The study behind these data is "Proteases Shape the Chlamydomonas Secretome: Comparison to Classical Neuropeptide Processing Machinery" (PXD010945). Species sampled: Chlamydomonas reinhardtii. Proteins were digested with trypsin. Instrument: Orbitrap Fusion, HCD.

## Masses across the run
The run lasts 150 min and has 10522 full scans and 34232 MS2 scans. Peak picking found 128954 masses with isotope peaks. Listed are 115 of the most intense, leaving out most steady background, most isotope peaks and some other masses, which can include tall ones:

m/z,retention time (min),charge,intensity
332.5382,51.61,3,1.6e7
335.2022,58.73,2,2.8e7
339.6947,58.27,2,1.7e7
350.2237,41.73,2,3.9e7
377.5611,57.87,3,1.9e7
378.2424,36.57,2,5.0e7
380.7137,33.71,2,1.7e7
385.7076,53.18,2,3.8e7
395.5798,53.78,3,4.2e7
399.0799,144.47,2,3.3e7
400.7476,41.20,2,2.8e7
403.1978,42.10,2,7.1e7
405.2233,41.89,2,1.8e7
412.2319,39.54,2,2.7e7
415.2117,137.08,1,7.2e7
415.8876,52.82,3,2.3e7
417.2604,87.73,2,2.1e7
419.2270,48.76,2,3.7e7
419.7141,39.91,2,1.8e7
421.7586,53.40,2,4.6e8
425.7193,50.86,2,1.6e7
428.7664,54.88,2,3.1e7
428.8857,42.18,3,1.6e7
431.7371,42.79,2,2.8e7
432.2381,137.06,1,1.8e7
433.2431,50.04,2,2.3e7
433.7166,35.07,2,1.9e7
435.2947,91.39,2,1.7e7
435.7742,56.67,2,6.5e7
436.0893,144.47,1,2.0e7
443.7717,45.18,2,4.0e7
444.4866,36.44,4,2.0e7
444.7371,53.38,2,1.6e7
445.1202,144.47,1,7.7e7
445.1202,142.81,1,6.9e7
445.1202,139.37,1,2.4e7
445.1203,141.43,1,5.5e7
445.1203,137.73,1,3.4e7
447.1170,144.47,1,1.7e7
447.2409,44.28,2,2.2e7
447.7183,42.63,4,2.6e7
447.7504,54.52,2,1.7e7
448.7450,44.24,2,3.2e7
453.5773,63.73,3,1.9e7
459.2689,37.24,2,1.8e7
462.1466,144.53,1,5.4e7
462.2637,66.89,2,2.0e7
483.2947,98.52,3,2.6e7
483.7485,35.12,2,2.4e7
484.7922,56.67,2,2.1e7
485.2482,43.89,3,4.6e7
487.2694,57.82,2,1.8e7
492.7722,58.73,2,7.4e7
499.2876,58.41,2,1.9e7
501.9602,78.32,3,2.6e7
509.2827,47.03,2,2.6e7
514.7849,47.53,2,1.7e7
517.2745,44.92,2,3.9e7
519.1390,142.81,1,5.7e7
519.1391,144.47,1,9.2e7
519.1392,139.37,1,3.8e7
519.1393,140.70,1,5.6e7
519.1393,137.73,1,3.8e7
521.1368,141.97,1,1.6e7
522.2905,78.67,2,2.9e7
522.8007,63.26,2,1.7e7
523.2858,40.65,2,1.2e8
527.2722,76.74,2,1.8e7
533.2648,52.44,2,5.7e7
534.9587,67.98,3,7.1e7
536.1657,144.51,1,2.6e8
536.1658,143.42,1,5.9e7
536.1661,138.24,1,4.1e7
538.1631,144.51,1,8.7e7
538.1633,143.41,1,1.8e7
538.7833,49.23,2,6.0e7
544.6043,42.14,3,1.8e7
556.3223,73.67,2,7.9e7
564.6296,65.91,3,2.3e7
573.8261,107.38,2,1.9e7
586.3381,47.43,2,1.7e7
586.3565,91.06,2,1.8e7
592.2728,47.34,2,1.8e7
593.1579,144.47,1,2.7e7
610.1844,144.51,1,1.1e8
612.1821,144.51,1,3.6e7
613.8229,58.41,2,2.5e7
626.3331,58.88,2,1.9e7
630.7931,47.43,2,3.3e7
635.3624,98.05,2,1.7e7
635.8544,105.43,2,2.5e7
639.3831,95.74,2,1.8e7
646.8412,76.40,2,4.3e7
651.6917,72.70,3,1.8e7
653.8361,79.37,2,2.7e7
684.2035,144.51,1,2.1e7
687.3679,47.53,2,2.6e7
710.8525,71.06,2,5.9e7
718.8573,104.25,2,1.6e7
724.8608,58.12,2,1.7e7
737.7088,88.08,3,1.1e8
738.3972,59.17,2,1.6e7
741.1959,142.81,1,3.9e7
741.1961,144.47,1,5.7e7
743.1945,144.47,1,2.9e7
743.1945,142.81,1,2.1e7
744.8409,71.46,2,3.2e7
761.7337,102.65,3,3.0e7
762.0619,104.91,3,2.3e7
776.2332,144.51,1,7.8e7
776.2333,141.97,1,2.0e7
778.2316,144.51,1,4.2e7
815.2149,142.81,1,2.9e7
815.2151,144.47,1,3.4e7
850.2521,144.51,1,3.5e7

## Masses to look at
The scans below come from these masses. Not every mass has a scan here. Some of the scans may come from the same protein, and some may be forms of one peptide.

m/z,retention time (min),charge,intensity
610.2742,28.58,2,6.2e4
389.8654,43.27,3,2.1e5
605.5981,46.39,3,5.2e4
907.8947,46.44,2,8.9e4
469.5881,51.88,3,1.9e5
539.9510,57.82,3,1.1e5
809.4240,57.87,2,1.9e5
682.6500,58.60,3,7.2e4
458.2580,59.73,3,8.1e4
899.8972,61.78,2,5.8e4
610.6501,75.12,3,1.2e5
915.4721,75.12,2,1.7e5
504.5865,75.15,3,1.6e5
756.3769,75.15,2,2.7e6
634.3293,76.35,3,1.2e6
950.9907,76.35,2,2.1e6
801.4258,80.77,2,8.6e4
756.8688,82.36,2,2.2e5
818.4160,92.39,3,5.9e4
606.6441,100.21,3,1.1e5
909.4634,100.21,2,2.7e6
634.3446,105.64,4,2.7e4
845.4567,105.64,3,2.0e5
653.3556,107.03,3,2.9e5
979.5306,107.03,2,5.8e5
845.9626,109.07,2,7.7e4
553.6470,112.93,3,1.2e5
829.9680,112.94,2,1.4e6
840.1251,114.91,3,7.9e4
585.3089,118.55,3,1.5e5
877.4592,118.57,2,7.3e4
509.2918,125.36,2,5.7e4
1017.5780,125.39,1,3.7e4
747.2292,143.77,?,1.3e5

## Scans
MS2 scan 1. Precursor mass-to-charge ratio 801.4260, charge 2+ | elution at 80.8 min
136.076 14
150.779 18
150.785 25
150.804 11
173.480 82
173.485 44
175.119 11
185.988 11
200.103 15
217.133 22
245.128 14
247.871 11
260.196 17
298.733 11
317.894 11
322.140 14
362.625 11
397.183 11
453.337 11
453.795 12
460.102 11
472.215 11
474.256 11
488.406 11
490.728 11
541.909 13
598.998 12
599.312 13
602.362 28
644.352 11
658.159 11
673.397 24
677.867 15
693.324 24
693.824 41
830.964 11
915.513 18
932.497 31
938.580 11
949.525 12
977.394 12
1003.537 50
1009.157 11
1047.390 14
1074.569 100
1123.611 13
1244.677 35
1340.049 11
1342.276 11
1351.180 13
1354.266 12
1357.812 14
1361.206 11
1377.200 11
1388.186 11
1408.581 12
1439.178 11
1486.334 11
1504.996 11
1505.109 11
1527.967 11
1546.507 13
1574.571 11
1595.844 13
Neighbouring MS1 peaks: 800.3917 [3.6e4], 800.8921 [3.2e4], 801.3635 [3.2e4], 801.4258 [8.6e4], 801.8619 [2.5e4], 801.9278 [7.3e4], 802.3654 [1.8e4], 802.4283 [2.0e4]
Fragment matches:
175.119 y(1)+
200.103 int AGA
397.183 b(5)-H2O+
599.312 b(7)+
602.362 y(6)+
673.397 y(7)+
677.867 y(14)-H2O++
932.497 y(9)+
1003.537 y(10)+
1074.569 y(11)+
1244.677 y(13)+
Call: SAAQGIAAMQAGASVIR 90%

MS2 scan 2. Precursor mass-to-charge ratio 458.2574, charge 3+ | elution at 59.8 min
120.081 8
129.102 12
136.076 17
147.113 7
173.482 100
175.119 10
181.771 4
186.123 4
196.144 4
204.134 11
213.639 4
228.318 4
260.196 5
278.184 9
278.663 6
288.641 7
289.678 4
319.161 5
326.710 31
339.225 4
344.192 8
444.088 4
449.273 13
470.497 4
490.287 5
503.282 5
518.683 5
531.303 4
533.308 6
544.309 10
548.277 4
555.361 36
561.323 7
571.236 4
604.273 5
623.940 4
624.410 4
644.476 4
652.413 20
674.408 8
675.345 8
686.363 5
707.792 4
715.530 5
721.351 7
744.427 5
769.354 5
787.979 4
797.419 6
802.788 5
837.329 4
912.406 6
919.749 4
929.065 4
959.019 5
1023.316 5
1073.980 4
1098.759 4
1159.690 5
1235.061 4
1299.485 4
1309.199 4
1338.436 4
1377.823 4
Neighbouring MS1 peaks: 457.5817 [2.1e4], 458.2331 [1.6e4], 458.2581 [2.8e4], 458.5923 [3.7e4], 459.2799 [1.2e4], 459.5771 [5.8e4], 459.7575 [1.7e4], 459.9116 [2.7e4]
Fragment matches:
136.076 imm Y
175.119 y(1)+
186.123 b(2)+
278.184 y(5)++
326.710 y(6)++
555.361 y(5)+
604.273 b(6)-H2O+
652.413 y(6)+
721.351 b(7)+
Call: GKGDYTVPPAIVR 90%

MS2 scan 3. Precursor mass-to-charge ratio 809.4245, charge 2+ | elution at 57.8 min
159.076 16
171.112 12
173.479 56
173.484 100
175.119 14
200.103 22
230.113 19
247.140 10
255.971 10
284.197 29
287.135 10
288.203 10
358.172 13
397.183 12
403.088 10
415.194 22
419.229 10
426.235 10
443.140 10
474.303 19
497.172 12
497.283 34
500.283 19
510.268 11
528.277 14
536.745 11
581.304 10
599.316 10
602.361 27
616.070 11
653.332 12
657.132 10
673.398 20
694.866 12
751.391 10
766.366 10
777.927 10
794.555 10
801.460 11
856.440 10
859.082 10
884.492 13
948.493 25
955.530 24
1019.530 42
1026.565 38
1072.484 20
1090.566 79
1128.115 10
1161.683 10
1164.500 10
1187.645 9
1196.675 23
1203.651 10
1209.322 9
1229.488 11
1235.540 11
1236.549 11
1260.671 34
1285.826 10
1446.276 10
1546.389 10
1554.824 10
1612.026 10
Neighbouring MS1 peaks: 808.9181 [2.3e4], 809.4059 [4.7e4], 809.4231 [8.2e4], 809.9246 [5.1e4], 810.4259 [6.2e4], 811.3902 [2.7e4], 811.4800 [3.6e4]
Against scan 1, this peptide measures about 16.00 Da heavier. Shared peaks include scan 1's b(7)+, y(1)+, y(6)+ and y(7)+. Shifted by that mass: that scan's y(9)+ to 948.493, y(10)+ to 1019.530, y(11)+ to 1090.566, y(13)+ to 1260.671.
Fragment matches:
159.076 b(2)+
175.119 y(1)+
200.103 int AGA
230.113 b(3)+
287.135 int AGAS
288.203 y(2)+
358.172 b(4)+
397.183 b(5)-H2O+
415.194 b(5)+
474.303 y(4)+
500.283 a(6)+
510.268 y(10)++
528.277 b(6)+
581.304 b(7)-H2O+
599.316 b(7)+
602.361 y(6)+
673.398 y(7)+
694.866 y(14)++
801.460 y(8)+
884.492 y(9)-CH4SO+
948.493 y(9)+
955.530 y(10)-CH4SO+
1019.530 y(10)+
1026.565 y(11)-CH4SO+
1090.566 y(11)+
1196.675 y(13)-CH4SO+
1203.651 y(12)+
1260.671 y(13)+
Call: SAAQGIAAM[Oxidation]QAGASVIR 99%

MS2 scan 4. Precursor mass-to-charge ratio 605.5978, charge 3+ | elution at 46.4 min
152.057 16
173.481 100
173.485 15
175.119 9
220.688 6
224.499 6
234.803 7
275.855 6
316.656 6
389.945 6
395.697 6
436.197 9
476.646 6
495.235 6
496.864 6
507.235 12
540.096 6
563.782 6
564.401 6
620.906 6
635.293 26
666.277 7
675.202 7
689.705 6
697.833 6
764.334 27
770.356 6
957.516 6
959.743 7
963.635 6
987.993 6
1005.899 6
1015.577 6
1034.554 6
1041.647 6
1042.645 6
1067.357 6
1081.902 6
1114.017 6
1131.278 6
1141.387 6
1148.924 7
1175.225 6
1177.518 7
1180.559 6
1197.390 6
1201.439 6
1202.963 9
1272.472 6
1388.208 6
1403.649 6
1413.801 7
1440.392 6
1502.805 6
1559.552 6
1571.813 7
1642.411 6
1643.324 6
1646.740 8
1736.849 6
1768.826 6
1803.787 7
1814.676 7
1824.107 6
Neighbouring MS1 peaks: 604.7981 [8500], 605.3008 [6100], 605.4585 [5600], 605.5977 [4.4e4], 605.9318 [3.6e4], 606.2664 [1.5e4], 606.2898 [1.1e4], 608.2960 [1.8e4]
Fragment matches:
175.119 y(1)+
436.197 y(3)+
507.235 y(4)+
635.293 y(5)+
764.334 y(6)+
Call: FTGM[Oxidation]NQDQIEQATC[Carbamidomethyl]R 90%

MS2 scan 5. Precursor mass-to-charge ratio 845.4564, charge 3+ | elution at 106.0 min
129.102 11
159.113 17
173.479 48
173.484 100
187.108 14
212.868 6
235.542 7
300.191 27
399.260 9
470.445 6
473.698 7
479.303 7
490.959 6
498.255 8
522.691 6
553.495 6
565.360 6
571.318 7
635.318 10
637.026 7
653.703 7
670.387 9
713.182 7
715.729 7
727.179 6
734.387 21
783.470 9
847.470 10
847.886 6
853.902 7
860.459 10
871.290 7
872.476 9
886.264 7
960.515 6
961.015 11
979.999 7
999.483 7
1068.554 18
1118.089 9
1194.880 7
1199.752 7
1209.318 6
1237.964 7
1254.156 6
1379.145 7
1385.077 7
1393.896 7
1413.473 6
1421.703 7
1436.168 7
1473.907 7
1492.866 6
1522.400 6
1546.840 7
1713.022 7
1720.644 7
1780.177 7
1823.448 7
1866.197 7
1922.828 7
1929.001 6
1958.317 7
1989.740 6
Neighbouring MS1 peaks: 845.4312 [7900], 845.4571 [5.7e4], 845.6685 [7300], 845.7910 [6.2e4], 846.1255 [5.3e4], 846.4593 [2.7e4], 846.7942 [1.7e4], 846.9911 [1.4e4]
Fragment matches:
129.102 y(1)-H2O+
159.113 a(2)+
187.108 b(2)+
300.191 b(3)+
399.260 b(4)+
571.318 y(7)-CH4SO+
635.318 y(7)+
670.387 y(8)-CH4SO+
734.387 y(8)+
783.470 y(9)-CH4SO+
847.470 y(9)+
860.459 y(17)++
872.476 b(9)+
960.515 y(19)++
961.015 y(19)++ isotope
1068.554 y(21)++
1118.089 y(22)++
1421.703 y(14)+
Call: SVLVSESLGLKPYENAIVAAM[Oxidation]AAGK 90%

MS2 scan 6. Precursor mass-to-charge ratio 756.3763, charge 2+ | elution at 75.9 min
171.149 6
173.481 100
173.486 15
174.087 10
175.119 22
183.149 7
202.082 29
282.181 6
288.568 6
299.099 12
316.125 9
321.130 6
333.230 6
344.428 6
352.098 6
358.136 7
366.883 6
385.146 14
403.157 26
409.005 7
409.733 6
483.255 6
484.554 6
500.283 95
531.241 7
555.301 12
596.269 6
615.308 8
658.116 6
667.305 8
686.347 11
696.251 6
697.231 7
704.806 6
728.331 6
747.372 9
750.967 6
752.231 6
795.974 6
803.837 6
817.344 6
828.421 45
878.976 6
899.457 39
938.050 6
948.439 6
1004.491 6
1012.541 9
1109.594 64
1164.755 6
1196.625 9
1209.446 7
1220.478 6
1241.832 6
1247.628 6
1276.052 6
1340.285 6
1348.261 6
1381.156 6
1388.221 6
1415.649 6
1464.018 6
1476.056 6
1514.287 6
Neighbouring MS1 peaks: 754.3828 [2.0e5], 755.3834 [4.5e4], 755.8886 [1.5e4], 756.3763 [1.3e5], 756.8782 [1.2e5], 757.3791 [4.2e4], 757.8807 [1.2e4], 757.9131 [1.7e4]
Fragment matches:
174.087 a(2)+
175.119 y(1)+
202.082 b(2)+
282.181 int PLA
299.099 b(3)-NH3+
316.125 b(3)+
385.146 b(4)-H2O+
403.157 b(4)+
483.255 y(4)-NH3+
500.283 y(4)+
555.301 y(11)++
596.269 b(6)-NH3+
615.308 y(5)+
667.305 b(7)-NH3+
686.347 y(6)+
747.372 p-H2O++
828.421 y(8)+
899.457 y(9)+
1012.541 y(10)+
1109.594 y(11)+
1196.625 y(12)+
Call: NSNSPLAAAADPLDR 99%

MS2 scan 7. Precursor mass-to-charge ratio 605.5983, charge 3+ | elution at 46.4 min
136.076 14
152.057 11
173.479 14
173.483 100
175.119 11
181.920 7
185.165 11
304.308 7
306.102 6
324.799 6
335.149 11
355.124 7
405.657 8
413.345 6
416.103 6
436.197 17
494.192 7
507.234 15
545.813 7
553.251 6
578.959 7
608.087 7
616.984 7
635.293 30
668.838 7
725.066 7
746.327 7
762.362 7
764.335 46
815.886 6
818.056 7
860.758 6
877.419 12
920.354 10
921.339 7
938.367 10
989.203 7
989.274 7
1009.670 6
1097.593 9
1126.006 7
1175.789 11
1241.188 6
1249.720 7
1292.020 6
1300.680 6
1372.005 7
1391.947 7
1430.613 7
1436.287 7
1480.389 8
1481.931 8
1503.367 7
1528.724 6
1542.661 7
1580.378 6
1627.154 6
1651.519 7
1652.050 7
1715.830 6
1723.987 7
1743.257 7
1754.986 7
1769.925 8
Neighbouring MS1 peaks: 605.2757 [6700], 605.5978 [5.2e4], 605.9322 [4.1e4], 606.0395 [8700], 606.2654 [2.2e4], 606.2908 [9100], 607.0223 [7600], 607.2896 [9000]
Same precursor as scan 4 and at about the same time. Shared peaks include scan 4's y(1)+, y(3)+, y(4)+, y(5)+ and y(6)+.
Fragment matches:
175.119 y(1)+
335.149 y(2)+
436.197 y(3)+
507.234 y(4)+
635.293 y(5)+
746.327 y(6)-H2O+
764.335 y(6)+
877.419 y(7)+
920.354 b(8)-H2O+
921.339 b(8)-NH3+
938.367 b(8)+
Call: FTGM[Oxidation]NQDQIEQATC[Carbamidomethyl]R 99%

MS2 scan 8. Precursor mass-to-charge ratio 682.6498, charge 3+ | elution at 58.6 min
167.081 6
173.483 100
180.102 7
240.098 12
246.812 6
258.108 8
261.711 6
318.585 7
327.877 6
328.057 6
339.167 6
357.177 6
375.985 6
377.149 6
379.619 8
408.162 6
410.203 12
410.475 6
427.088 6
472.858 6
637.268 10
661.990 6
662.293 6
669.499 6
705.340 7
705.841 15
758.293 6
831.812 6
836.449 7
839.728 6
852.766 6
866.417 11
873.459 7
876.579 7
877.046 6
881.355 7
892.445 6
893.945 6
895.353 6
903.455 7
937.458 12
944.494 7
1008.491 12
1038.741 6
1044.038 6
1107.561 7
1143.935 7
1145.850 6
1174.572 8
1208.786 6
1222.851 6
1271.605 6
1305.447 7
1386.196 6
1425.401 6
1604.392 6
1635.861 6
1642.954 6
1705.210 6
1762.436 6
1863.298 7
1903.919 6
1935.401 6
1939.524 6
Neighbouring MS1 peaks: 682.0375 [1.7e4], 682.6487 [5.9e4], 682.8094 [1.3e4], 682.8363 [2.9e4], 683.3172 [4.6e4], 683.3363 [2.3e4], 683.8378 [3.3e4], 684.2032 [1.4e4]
Fragment matches:
408.162 b(3)+
637.268 b(5)+
705.340 y(13)++
836.449 y(7)+
881.355 b(7)+
Call: LMM[Dioxidation]TQPM[Oxidation]GGSQGDIYQIK 25% / LM[Dioxidation]MTQPM[Oxidation]GGSQGDIYQIK 15% / another sequence or form 60%

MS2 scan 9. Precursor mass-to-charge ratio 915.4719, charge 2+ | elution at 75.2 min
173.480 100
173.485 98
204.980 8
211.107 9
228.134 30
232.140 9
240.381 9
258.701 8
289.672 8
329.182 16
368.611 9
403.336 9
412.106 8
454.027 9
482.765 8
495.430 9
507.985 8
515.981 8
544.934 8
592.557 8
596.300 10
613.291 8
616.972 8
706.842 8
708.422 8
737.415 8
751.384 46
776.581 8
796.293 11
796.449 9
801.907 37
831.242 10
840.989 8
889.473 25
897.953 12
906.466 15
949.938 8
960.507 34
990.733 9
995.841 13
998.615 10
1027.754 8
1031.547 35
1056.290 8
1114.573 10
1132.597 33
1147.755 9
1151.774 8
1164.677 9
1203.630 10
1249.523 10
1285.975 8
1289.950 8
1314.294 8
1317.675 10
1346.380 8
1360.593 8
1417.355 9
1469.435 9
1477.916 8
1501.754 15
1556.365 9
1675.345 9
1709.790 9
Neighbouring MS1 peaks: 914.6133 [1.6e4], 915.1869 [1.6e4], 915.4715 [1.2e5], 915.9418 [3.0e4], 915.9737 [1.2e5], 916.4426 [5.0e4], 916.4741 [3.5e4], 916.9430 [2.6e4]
Fragment matches:
211.107 b(2)-NH3+
228.134 b(2)+
232.140 y(2)+
329.182 b(3)+
751.384 y(15)++
801.907 y(16)++
889.473 y(8)+
906.466 p-H2O++
960.507 y(9)+
1031.547 y(10)+
1132.597 y(11)+
1203.630 y(12)+
1317.675 y(13)+
1501.754 y(15)+
Call: VQTPSNATAASELQSLGR 99%

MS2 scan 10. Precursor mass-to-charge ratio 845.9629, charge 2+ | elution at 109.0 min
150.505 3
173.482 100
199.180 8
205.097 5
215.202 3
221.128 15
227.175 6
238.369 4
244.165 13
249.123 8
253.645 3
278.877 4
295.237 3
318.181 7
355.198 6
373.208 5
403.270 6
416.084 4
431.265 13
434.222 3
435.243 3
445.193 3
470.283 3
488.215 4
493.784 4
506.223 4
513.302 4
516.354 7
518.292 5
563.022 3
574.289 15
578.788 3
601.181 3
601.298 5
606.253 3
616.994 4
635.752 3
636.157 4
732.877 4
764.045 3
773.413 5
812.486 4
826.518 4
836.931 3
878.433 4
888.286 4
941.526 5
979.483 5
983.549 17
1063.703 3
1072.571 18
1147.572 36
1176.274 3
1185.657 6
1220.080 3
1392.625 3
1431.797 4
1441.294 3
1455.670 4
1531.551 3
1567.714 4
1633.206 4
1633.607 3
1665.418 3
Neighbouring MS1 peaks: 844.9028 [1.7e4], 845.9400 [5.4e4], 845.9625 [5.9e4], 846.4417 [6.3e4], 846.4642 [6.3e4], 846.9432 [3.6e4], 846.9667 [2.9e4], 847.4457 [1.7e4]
Fragment matches:
199.180 a(2)+
227.175 b(2)+
318.181 int IFG
403.270 a(4)+
431.265 b(4)+
488.215 int PATW[Dioxidation]
518.292 y(5)+
574.289 y(11)++
732.877 y(14)++
878.433 y(8)+
979.483 y(9)+
1147.572 y(11)+
Call: LIFGLPATW[Dioxidation]AATQAAK 30% / another sequence or form 70%

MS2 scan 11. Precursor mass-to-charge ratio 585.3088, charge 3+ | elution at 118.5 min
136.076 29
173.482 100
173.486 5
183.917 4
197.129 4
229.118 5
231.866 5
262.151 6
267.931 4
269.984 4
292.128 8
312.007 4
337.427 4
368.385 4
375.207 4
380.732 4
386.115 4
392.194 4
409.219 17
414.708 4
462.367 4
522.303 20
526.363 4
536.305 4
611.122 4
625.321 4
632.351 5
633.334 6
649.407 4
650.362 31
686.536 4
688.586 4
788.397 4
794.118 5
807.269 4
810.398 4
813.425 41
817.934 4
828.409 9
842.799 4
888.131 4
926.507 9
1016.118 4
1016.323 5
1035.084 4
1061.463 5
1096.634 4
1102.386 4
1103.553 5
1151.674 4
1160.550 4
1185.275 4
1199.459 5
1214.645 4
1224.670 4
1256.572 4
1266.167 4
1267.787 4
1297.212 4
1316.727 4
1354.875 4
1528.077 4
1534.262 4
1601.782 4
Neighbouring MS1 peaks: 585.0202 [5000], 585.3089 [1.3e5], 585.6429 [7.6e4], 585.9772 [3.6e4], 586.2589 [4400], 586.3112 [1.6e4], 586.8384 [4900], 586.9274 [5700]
Fragment matches:
136.076 imm Y
262.151 y(2)+
392.194 y(3)-NH3+
409.219 y(3)+
522.303 y(4)+
625.321 b(6)-H2O+
632.351 y(5)-H2O+
633.334 y(5)-NH3+
650.362 y(5)+
810.398 b(8)-H2O+
813.425 y(6)+
828.409 b(8)+
926.507 y(7)+
1224.670 y(10)+
Call: ATVEELNALYQIFSR 99%

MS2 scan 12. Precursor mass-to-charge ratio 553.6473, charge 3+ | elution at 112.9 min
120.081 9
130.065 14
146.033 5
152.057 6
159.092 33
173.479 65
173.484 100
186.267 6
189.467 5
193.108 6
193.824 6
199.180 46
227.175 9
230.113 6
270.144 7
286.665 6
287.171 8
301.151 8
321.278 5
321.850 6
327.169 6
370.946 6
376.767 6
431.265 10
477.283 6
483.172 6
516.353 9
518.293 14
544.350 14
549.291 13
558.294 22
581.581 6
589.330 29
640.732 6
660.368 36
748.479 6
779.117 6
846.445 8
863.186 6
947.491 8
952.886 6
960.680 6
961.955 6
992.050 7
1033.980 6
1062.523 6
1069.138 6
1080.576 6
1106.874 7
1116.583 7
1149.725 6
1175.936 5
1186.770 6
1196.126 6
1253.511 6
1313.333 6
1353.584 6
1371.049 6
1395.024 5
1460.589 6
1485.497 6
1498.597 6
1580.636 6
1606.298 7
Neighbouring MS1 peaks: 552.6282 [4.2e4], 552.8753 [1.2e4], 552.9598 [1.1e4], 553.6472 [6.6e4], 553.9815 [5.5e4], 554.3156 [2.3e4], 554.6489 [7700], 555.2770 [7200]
Fragment matches:
120.081 imm F
159.092 imm W
199.180 a(2)+
227.175 b(2)+
270.144 int PAT
301.151 int ATQ
431.265 b(4)+
516.353 a(5)+
518.293 y(5)+
544.350 b(5)+
549.291 y(11)-H2O++
558.294 y(11)++
589.330 y(6)+
660.368 y(7)+
846.445 y(8)+
947.491 y(9)+
Call: LIFGLPATWAATQAAK 99%

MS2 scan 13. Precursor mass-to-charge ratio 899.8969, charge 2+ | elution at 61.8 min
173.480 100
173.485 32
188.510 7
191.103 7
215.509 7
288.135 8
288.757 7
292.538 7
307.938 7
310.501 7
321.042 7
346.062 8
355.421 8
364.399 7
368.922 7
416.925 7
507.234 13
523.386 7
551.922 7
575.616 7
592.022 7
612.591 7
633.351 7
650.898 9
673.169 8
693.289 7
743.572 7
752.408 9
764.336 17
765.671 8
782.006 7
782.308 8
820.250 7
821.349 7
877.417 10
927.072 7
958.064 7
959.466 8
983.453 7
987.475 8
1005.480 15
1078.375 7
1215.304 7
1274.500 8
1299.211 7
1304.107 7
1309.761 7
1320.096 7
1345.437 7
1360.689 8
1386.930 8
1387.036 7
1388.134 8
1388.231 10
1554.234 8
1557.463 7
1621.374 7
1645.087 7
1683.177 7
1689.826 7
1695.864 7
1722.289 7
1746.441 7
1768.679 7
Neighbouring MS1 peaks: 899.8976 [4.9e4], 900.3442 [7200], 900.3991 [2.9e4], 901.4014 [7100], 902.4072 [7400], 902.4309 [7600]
Against scan 7, this peptide measures about 15.99 Da lighter. The peaks in common include scan 7's y(4)+, y(6)+ and y(7)+.
Fragment matches:
288.135 b(3)-H2O+
507.234 y(4)+
764.336 y(6)+
877.417 y(7)+
987.475 y(8)-H2O+
1005.480 y(8)+
Call: FTGMNQDQIEQATC[Carbamidomethyl]R 90%

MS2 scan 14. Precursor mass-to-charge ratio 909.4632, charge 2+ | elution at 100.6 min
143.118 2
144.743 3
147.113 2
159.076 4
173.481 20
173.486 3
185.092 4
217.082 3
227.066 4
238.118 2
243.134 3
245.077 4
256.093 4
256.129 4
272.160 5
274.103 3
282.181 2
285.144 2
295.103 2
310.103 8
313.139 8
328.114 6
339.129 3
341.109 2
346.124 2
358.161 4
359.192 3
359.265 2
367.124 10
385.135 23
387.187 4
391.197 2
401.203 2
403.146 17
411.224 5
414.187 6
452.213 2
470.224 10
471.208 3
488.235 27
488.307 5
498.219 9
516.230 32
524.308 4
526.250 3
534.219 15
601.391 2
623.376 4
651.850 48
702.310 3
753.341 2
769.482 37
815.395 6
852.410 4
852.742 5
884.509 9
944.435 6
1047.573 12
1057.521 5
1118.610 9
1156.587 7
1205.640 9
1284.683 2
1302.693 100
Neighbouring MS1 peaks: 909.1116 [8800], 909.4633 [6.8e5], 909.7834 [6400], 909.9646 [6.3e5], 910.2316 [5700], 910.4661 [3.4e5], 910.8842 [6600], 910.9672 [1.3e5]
Fragment matches:
147.113 y(1)+
159.076 int TG
185.092 int PS
217.082 a(2)+
227.066 b(2)-H2O+
238.118 int PSA-H2O
243.134 int IE
245.077 b(2)+
256.093 int DTG-H2O
256.129 int PSA
272.160 int TGL
274.103 int DTG
282.181 int PAI
328.114 b(3)-H2O+
346.124 b(3)+
359.265 y(3)+
385.135 b(4)-H2O+
387.187 int DTGL
403.146 b(4)+
411.224 int PAIE
488.235 a(5)+
488.307 y(4)+
498.219 b(5)-H2O+
516.230 b(5)+
524.308 int PAIEL
534.219 int PSAYD
601.391 y(5)+
623.376 int PAIELV
651.850 y(12)++
753.341 b(8)-H2O+
769.482 y(7)+
884.509 y(8)+
1047.573 y(9)+
1118.610 y(10)+
1205.640 y(11)+
1284.683 y(12)-H2O+
1302.693 y(12)+
Call: EDTGLPSAYDPAIELVK 99%

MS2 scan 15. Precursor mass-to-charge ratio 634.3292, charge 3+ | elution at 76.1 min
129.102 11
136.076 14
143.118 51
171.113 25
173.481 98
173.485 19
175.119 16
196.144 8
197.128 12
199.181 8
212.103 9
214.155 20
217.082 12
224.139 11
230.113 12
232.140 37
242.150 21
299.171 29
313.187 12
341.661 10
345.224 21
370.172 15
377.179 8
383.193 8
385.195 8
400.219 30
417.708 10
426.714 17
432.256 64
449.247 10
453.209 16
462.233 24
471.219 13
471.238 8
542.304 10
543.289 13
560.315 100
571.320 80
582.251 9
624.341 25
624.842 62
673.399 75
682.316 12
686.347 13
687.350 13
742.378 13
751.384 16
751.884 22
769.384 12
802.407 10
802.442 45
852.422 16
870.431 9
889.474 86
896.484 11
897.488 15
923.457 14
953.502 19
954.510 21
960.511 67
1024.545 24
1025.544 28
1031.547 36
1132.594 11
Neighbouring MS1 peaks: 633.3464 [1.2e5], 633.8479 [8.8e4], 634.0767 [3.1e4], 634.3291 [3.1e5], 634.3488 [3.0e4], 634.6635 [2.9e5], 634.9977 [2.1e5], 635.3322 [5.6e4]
Compared with scan 9, the neutral mass is about 71.04 Da heavier. Shared peaks include that scan's y(2)+, y(8)+, y(9)+, y(10)+, y(11)+ and y(15)++. Shifted by that mass: that scan's b(2)+ to 299.171 (b(3)+ here), b(3)+ to 400.219 (b(4)+ here).
Fragment matches:
143.118 a(2)+
171.113 b(2)+
175.119 y(1)+
212.103 int QT-H2O
217.082 int SE
230.113 int QT
232.140 y(2)+
299.171 b(3)+
345.224 y(3)+
370.172 int PSNA
383.193 b(4)-NH3+
400.219 b(4)+
432.256 y(4)+
471.219 int PSNAT
542.304 y(5)-H2O+
543.289 y(5)-NH3+
560.315 y(5)+
673.399 y(6)+
742.378 y(15)-H2O++
751.384 y(15)++
751.884 y(15)++ isotope
769.384 b(8)+
802.442 y(7)+
852.422 b(9)-H2O+
870.431 b(9)+
889.474 y(8)+
923.457 b(10)-H2O+
960.511 y(9)+
1031.547 y(10)+
1132.594 y(11)+
Call: AVQTPSNATAASELQSLGR 99%
Further peaks fit a co-eluting peptide: QLAGPLDPELGR (2+, m/z 633.35): b(2)+ 242.150, b(3)+ 313.187, y(5)+ 571.320, y(6)+ 686.347, y(8)+ 896.484, y(9)+ 953.502, y(10)+ 1024.545

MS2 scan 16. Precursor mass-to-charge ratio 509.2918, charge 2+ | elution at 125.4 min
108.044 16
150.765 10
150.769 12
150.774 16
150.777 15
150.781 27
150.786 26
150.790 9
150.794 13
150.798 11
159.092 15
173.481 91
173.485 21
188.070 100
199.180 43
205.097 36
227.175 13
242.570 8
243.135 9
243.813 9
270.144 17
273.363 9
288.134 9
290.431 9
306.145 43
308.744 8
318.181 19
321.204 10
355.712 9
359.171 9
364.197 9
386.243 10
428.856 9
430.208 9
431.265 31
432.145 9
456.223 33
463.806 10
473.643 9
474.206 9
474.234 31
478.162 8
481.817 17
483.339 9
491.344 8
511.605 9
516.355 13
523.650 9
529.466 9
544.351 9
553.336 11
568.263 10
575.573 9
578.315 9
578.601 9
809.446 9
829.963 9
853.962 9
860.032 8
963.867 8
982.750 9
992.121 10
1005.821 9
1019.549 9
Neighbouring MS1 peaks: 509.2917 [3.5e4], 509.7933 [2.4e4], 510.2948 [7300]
Against scan 12, this peptide measures about 641.35 Da lighter. Shared peaks include scan 12's b(2)+, b(4)+ and b(5)+. Moved by the same mass: scan 12's y(8)+ to 205.097 (y(1)+ here), y(9)+ to 306.145 (y(2)+ here).
Fragment matches:
159.092 imm W
199.180 a(2)+
205.097 y(1)+
227.175 b(2)+
270.144 int PAT
288.134 y(2)-H2O+
306.145 y(2)+
318.181 int IFG
359.171 y(3)-H2O+
431.265 b(4)+
456.223 y(4)-H2O+
474.234 y(4)+
516.355 a(5)+
544.351 b(5)+
Call: LIFGLPATW 99%

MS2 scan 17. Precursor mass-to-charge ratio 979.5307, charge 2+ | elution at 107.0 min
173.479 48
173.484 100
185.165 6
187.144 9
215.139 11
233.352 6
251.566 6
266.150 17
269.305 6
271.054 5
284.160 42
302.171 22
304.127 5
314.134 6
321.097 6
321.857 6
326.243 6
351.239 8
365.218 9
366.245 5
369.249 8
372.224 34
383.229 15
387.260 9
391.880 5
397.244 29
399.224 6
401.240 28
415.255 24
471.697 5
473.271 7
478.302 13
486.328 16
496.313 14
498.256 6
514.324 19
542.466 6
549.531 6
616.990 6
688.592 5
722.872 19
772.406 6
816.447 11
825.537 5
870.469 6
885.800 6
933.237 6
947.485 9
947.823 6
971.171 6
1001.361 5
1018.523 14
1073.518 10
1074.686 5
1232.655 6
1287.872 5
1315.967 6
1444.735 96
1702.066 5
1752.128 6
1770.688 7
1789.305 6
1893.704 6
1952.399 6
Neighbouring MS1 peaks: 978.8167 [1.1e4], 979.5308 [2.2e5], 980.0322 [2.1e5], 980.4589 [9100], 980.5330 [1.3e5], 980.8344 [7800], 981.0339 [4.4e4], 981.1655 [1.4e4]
Fragment matches:
187.144 int TI-CO
215.139 int TI
284.160 b(3)-H2O+
302.171 b(3)+
314.134 int PDT
372.224 y(4)+
387.260 a(4)+
397.244 b(4)-H2O+
401.240 int STIV
415.255 b(4)+
473.271 y(5)+
486.328 a(5)+
496.313 b(5)-H2O+
498.256 int PDTLA
514.324 b(5)+
722.872 y(14)++
772.406 y(15)++
816.447 y(8)+
870.469 y(17)-H2O++
947.485 y(9)+
1018.523 y(10)+
1232.655 y(12)+
1444.735 y(14)+
Call: LSTIVPDTLAMETLTPGAK 99%

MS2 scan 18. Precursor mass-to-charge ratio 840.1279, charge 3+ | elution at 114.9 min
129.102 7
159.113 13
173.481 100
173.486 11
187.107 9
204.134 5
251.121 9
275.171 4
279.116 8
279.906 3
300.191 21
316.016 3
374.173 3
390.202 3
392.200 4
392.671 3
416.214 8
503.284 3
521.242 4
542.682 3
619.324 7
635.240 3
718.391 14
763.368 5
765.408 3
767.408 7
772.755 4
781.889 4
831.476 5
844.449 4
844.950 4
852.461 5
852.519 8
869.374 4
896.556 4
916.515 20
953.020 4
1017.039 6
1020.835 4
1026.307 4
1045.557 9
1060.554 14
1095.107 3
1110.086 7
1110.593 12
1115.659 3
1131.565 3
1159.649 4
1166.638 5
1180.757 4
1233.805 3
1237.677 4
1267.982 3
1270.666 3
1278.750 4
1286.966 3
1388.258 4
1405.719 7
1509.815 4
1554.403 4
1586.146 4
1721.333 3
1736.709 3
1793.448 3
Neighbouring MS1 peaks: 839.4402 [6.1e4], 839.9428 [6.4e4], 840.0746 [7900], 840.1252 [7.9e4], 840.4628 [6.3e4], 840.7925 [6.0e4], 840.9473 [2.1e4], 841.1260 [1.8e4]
Compared with scan 5, this peptide measures about 15.99 Da lighter. Recurring here: that scan's b(2)+ and b(3)+. Moved by the same mass, divided by the ion's charge: that scan's y(7)+ to 619.324, y(8)+ to 718.391, y(9)+ to 831.476, y(14)+ to 1405.719, y(17)++ to 852.461.
Fragment matches:
129.102 y(1)-H2O+
159.113 a(2)+
187.107 b(2)+
204.134 y(2)+
275.171 y(3)+
300.191 b(3)+
619.324 y(7)+
718.391 y(8)+
767.408 y(15)++
831.476 y(9)+
844.449 b(16)++
844.950 b(16)++ isotope
852.461 y(17)++
1017.039 y(20)++
1060.554 y(21)++
1110.086 y(22)++
1110.593 y(22)++ isotope
1166.638 y(23)++
1405.719 y(14)+
Call: SVLVSESLGLKPYENAIVAAMAAGK 99%
Further peaks fit a co-eluting peptide: MFLELEPVDIVM[Oxidation]VK (2+, m/z 839.94): b(2)+ 279.116, b(3)+ 392.200, b(4)+ 521.242, b(6)+ 763.368, y(8)+ 916.515, y(9)+ 1045.557

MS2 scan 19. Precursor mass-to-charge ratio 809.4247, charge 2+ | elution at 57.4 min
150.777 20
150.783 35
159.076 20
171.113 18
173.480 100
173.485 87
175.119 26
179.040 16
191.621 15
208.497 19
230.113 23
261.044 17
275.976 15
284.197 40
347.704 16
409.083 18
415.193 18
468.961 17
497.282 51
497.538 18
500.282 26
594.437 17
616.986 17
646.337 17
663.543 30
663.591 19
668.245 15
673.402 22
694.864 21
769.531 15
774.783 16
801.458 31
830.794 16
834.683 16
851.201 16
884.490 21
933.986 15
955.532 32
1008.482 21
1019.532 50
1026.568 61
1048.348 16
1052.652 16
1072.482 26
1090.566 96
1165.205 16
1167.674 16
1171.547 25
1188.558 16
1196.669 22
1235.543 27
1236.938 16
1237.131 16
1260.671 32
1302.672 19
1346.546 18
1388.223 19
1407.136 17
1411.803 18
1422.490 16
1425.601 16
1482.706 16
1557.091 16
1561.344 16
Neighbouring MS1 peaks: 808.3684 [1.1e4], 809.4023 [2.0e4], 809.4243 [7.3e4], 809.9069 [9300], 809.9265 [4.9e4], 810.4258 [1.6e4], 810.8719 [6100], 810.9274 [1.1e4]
The same precursor as scan 3 and at about the same time. Shared peaks include that scan's b(5)+, y(1)+, y(7)+, y(8)+, y(10)+, y(11)+, y(13)+ and y(14)++.
Fragment matches:
159.076 b(2)+
175.119 y(1)+
230.113 b(3)+
415.193 b(5)+
673.402 y(7)+
694.864 y(14)++
801.458 y(8)+
884.490 y(9)-CH4SO+
955.532 y(10)-CH4SO+
1019.532 y(10)+
1026.568 y(11)-CH4SO+
1090.566 y(11)+
1196.669 y(13)-CH4SO+
1260.671 y(13)+
Call: SAAQGIAAM[Oxidation]QAGASVIR 99%

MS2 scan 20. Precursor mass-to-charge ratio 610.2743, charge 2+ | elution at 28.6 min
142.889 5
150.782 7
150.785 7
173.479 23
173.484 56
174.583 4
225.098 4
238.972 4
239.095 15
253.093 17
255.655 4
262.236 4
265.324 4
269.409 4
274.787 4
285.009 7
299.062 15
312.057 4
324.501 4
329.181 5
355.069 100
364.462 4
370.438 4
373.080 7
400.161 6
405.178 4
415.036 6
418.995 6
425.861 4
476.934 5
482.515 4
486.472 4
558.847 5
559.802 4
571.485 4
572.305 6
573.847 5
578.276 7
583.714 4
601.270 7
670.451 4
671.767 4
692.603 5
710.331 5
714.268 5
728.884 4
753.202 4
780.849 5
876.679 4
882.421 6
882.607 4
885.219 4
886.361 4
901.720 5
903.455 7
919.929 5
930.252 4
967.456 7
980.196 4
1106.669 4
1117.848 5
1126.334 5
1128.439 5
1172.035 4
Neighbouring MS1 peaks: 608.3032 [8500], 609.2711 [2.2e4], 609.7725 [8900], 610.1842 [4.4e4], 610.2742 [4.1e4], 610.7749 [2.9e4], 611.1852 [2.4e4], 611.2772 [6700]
Fragment matches:
225.098 a(2)+
253.093 b(2)+
329.181 y(3)-NH3+
400.161 b(3)+
572.305 y(5)+
578.276 p-CH4SO++
601.270 p-H2O++
903.455 y(8)-CH4SO+
967.456 y(8)+
Call: DHFM[Oxidation]TPEQAK 90%

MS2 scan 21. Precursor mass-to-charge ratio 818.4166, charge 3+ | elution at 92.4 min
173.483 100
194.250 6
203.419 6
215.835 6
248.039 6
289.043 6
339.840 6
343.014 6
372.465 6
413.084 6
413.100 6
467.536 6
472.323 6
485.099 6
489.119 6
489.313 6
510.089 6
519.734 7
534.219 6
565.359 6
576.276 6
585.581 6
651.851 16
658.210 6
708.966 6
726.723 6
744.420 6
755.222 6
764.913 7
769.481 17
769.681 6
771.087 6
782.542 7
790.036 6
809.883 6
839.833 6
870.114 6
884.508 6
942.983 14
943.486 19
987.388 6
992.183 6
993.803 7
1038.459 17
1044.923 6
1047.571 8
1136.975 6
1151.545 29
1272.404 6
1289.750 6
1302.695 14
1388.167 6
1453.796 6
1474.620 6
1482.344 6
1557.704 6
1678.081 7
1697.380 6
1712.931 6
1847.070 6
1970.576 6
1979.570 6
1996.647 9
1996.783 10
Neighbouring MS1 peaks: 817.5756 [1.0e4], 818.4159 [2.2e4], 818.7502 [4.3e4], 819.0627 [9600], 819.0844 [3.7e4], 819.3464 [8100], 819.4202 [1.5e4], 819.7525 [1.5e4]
Compared with scan 14, this peptide measures about 635.32 Da heavier. Shared peaks include that scan's y(7)+, y(8)+, y(9)+, y(12)+ and y(12)++. Moved by the same mass: scan 14's b(4)+ to 1038.459 (b(10)+ here), b(5)+ to 1151.545 (b(11)+ here).
Fragment matches:
519.734 b(10)++
534.219 int PSAYD
576.276 b(11)++
651.851 y(12)++
769.481 y(7)+
884.508 y(8)+
1038.459 b(10)+
1047.571 y(9)+
1151.545 b(11)+
1302.695 y(12)+
Call: NPNGPREDTGLPSAYDPAIELVK 60% / another sequence or form 40%

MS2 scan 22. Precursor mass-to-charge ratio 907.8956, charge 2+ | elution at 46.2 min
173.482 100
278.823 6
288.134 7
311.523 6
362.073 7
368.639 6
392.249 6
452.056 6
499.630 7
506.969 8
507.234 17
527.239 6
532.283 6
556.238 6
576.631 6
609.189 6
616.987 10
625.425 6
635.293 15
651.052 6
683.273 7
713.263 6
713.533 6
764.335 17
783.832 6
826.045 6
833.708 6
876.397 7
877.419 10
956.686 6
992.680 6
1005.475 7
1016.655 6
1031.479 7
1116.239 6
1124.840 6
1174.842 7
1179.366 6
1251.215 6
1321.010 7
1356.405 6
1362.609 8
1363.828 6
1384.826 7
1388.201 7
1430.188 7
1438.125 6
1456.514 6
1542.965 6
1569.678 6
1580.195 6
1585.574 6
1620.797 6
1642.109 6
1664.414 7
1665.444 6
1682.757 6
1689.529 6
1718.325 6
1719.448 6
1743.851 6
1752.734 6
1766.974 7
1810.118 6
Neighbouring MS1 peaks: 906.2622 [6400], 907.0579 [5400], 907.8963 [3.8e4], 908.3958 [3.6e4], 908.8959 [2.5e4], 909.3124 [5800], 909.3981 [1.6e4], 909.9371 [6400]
Same neutral mass as scan 7, at another charge and at about the same time. Recurring here: scan 7's y(4)+, y(5)+, y(6)+ and y(7)+.
Fragment matches:
288.134 b(3)-H2O+
507.234 y(4)+
635.293 y(5)+
764.335 y(6)+
783.832 y(13)++
877.419 y(7)+
1005.475 y(8)+
1362.609 y(11)+
Call: FTGM[Oxidation]NQDQIEQATC[Carbamidomethyl]R 99%

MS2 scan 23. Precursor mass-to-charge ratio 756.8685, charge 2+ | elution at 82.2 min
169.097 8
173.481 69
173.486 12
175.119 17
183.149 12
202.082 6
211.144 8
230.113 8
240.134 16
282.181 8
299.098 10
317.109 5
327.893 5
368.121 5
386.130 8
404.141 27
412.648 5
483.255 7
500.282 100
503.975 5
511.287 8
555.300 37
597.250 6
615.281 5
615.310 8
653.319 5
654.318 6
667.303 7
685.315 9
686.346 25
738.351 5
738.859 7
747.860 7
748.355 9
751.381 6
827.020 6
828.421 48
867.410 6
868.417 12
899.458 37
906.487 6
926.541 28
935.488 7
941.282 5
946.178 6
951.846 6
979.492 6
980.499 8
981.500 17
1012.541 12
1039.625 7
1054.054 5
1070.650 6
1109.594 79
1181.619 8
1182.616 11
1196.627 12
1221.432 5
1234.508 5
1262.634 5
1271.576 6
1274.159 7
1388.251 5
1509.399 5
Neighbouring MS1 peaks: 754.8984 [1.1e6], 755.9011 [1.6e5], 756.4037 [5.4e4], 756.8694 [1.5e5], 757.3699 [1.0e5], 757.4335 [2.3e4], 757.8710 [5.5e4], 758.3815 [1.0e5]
Relative to scan 6, the neutral mass is about 0.98 Da heavier. Shared peaks include that scan's y(5)+, y(6)+, y(8)+, y(9)+, y(10)+, y(11)+, y(11)++ and y(12)+. Moved by the same mass: that scan's b(3)+ to 317.109, b(4)+ to 404.141.
Fragment matches:
175.119 y(1)+
183.149 int PL-CO
202.082 b(2)+
211.144 int PL
282.181 int PLA
299.098 b(3)-H2O+
317.109 b(3)+
386.130 b(4)-H2O+
404.141 b(4)+
483.255 y(4)-NH3+
500.282 y(4)+
555.300 y(11)++
597.250 b(6)-NH3+
615.310 y(5)+
667.303 b(7)-H2O+
685.315 b(7)+
686.346 y(6)+
747.860 p-H2O++
748.355 p-NH3++
828.421 y(8)+
899.458 y(9)+
1012.541 y(10)+
1109.594 y(11)+
1196.627 y(12)+
Call: NSN[Deamidated]SPLAAAADPLDR 85% / N[Deamidated]SNSPLAAAADPLDR 10%

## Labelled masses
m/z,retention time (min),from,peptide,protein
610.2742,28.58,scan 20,DHFM[Oxidation]TPEQAK,ATP-dependent Clp protease proteolytic subunit (A8INX1)
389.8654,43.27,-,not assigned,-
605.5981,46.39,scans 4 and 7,FTGM[Oxidation]NQDQIEQATC[Carbamidomethyl]R,ATP-dependent Clp protease proteolytic subunit (A8INX1)
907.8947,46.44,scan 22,FTGM[Oxidation]NQDQIEQATC[Carbamidomethyl]R,ATP-dependent Clp protease proteolytic subunit (A8INX1)
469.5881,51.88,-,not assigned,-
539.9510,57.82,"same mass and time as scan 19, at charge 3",SAAQGIAAM[Oxidation]QAGASVIR,Uncharacterized protein (A8IUU3)
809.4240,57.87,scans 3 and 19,SAAQGIAAM[Oxidation]QAGASVIR,Uncharacterized protein (A8IUU3)
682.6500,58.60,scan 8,LMM[Dioxidation]TQPM[Oxidation]GGSQGDIYQIK (only a guess),"ATP-dependent Clp protease proteolytic subunit (A8INX1), if the peptide is right"
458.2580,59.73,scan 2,GKGDYTVPPAIVR,ATP-dependent Clp protease proteolytic subunit (A8INX1)
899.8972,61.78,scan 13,FTGMNQDQIEQATC[Carbamidomethyl]R,ATP-dependent Clp protease proteolytic subunit (A8INX1)
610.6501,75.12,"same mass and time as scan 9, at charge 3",VQTPSNATAASELQSLGR,Uncharacterized protein (A8IUU3)
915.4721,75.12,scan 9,VQTPSNATAASELQSLGR,Uncharacterized protein (A8IUU3)
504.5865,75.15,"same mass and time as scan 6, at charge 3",NSNSPLAAAADPLDR,Uncharacterized protein (A8IUU3)
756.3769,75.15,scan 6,NSNSPLAAAADPLDR,Uncharacterized protein (A8IUU3)
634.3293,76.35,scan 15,AVQTPSNATAASELQSLGR,Uncharacterized protein (A8IUU3)
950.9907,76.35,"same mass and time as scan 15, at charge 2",AVQTPSNATAASELQSLGR,Uncharacterized protein (A8IUU3)
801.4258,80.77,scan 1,SAAQGIAAMQAGASVIR,Uncharacterized protein (A8IUU3)
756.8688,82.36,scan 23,NSN[Deamidated]SPLAAAADPLDR (site uncertain),Uncharacterized protein (A8IUU3)
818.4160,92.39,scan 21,NPNGPREDTGLPSAYDPAIELVK (uncertain),"Uncharacterized protein (A8IUU3), if the peptide is right"
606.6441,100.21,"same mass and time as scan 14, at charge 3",EDTGLPSAYDPAIELVK,Uncharacterized protein (A8IUU3)
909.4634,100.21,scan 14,EDTGLPSAYDPAIELVK,Uncharacterized protein (A8IUU3)
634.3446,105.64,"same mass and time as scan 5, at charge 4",SVLVSESLGLKPYENAIVAAM[Oxidation]AAGK,Uncharacterized protein (A8IUU3)
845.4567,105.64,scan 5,SVLVSESLGLKPYENAIVAAM[Oxidation]AAGK,Uncharacterized protein (A8IUU3)
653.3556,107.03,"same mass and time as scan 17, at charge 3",LSTIVPDTLAMETLTPGAK,Uncharacterized protein (A8IUU3)
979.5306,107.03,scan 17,LSTIVPDTLAMETLTPGAK,Uncharacterized protein (A8IUU3)
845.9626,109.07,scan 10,LIFGLPATW[Dioxidation]AATQAAK (only a guess),"Uncharacterized protein (A8IUU3), if the peptide is right"
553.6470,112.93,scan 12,LIFGLPATWAATQAAK,Uncharacterized protein (A8IUU3)
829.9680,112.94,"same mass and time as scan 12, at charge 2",LIFGLPATWAATQAAK,Uncharacterized protein (A8IUU3)
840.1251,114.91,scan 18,SVLVSESLGLKPYENAIVAAMAAGK,Uncharacterized protein (A8IUU3)
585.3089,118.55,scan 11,ATVEELNALYQIFSR,ATP-dependent Clp protease proteolytic subunit (A8INX1)
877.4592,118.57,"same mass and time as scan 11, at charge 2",ATVEELNALYQIFSR,ATP-dependent Clp protease proteolytic subunit (A8INX1)
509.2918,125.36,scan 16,LIFGLPATW,Uncharacterized protein (A8IUU3)
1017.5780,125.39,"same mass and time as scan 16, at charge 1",LIFGLPATW,Uncharacterized protein (A8IUU3)
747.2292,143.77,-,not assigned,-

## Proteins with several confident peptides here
- Scans 1, 3, 5, 6, 9, 12, 14, 15, 16, 17, 18, 19 and 23: 9 peptides of Uncharacterized protein (CHLRE_14g630847v5, A8IUU3). These scans cover residues 39-76, 89-128, 181-196, 212-228 and 253-269 of its 399 residues. Scans 10 and 21 may belong here too.
- Scans 2, 4, 7, 11, 13, 20 and 22: 4 peptides of ATP-dependent Clp protease proteolytic subunit (CHLRE_06g299650v5, A8INX1). These scans cover residues 195-209, 214-238 and 249-261 of its 283 residues. Scan 8 may belong here too.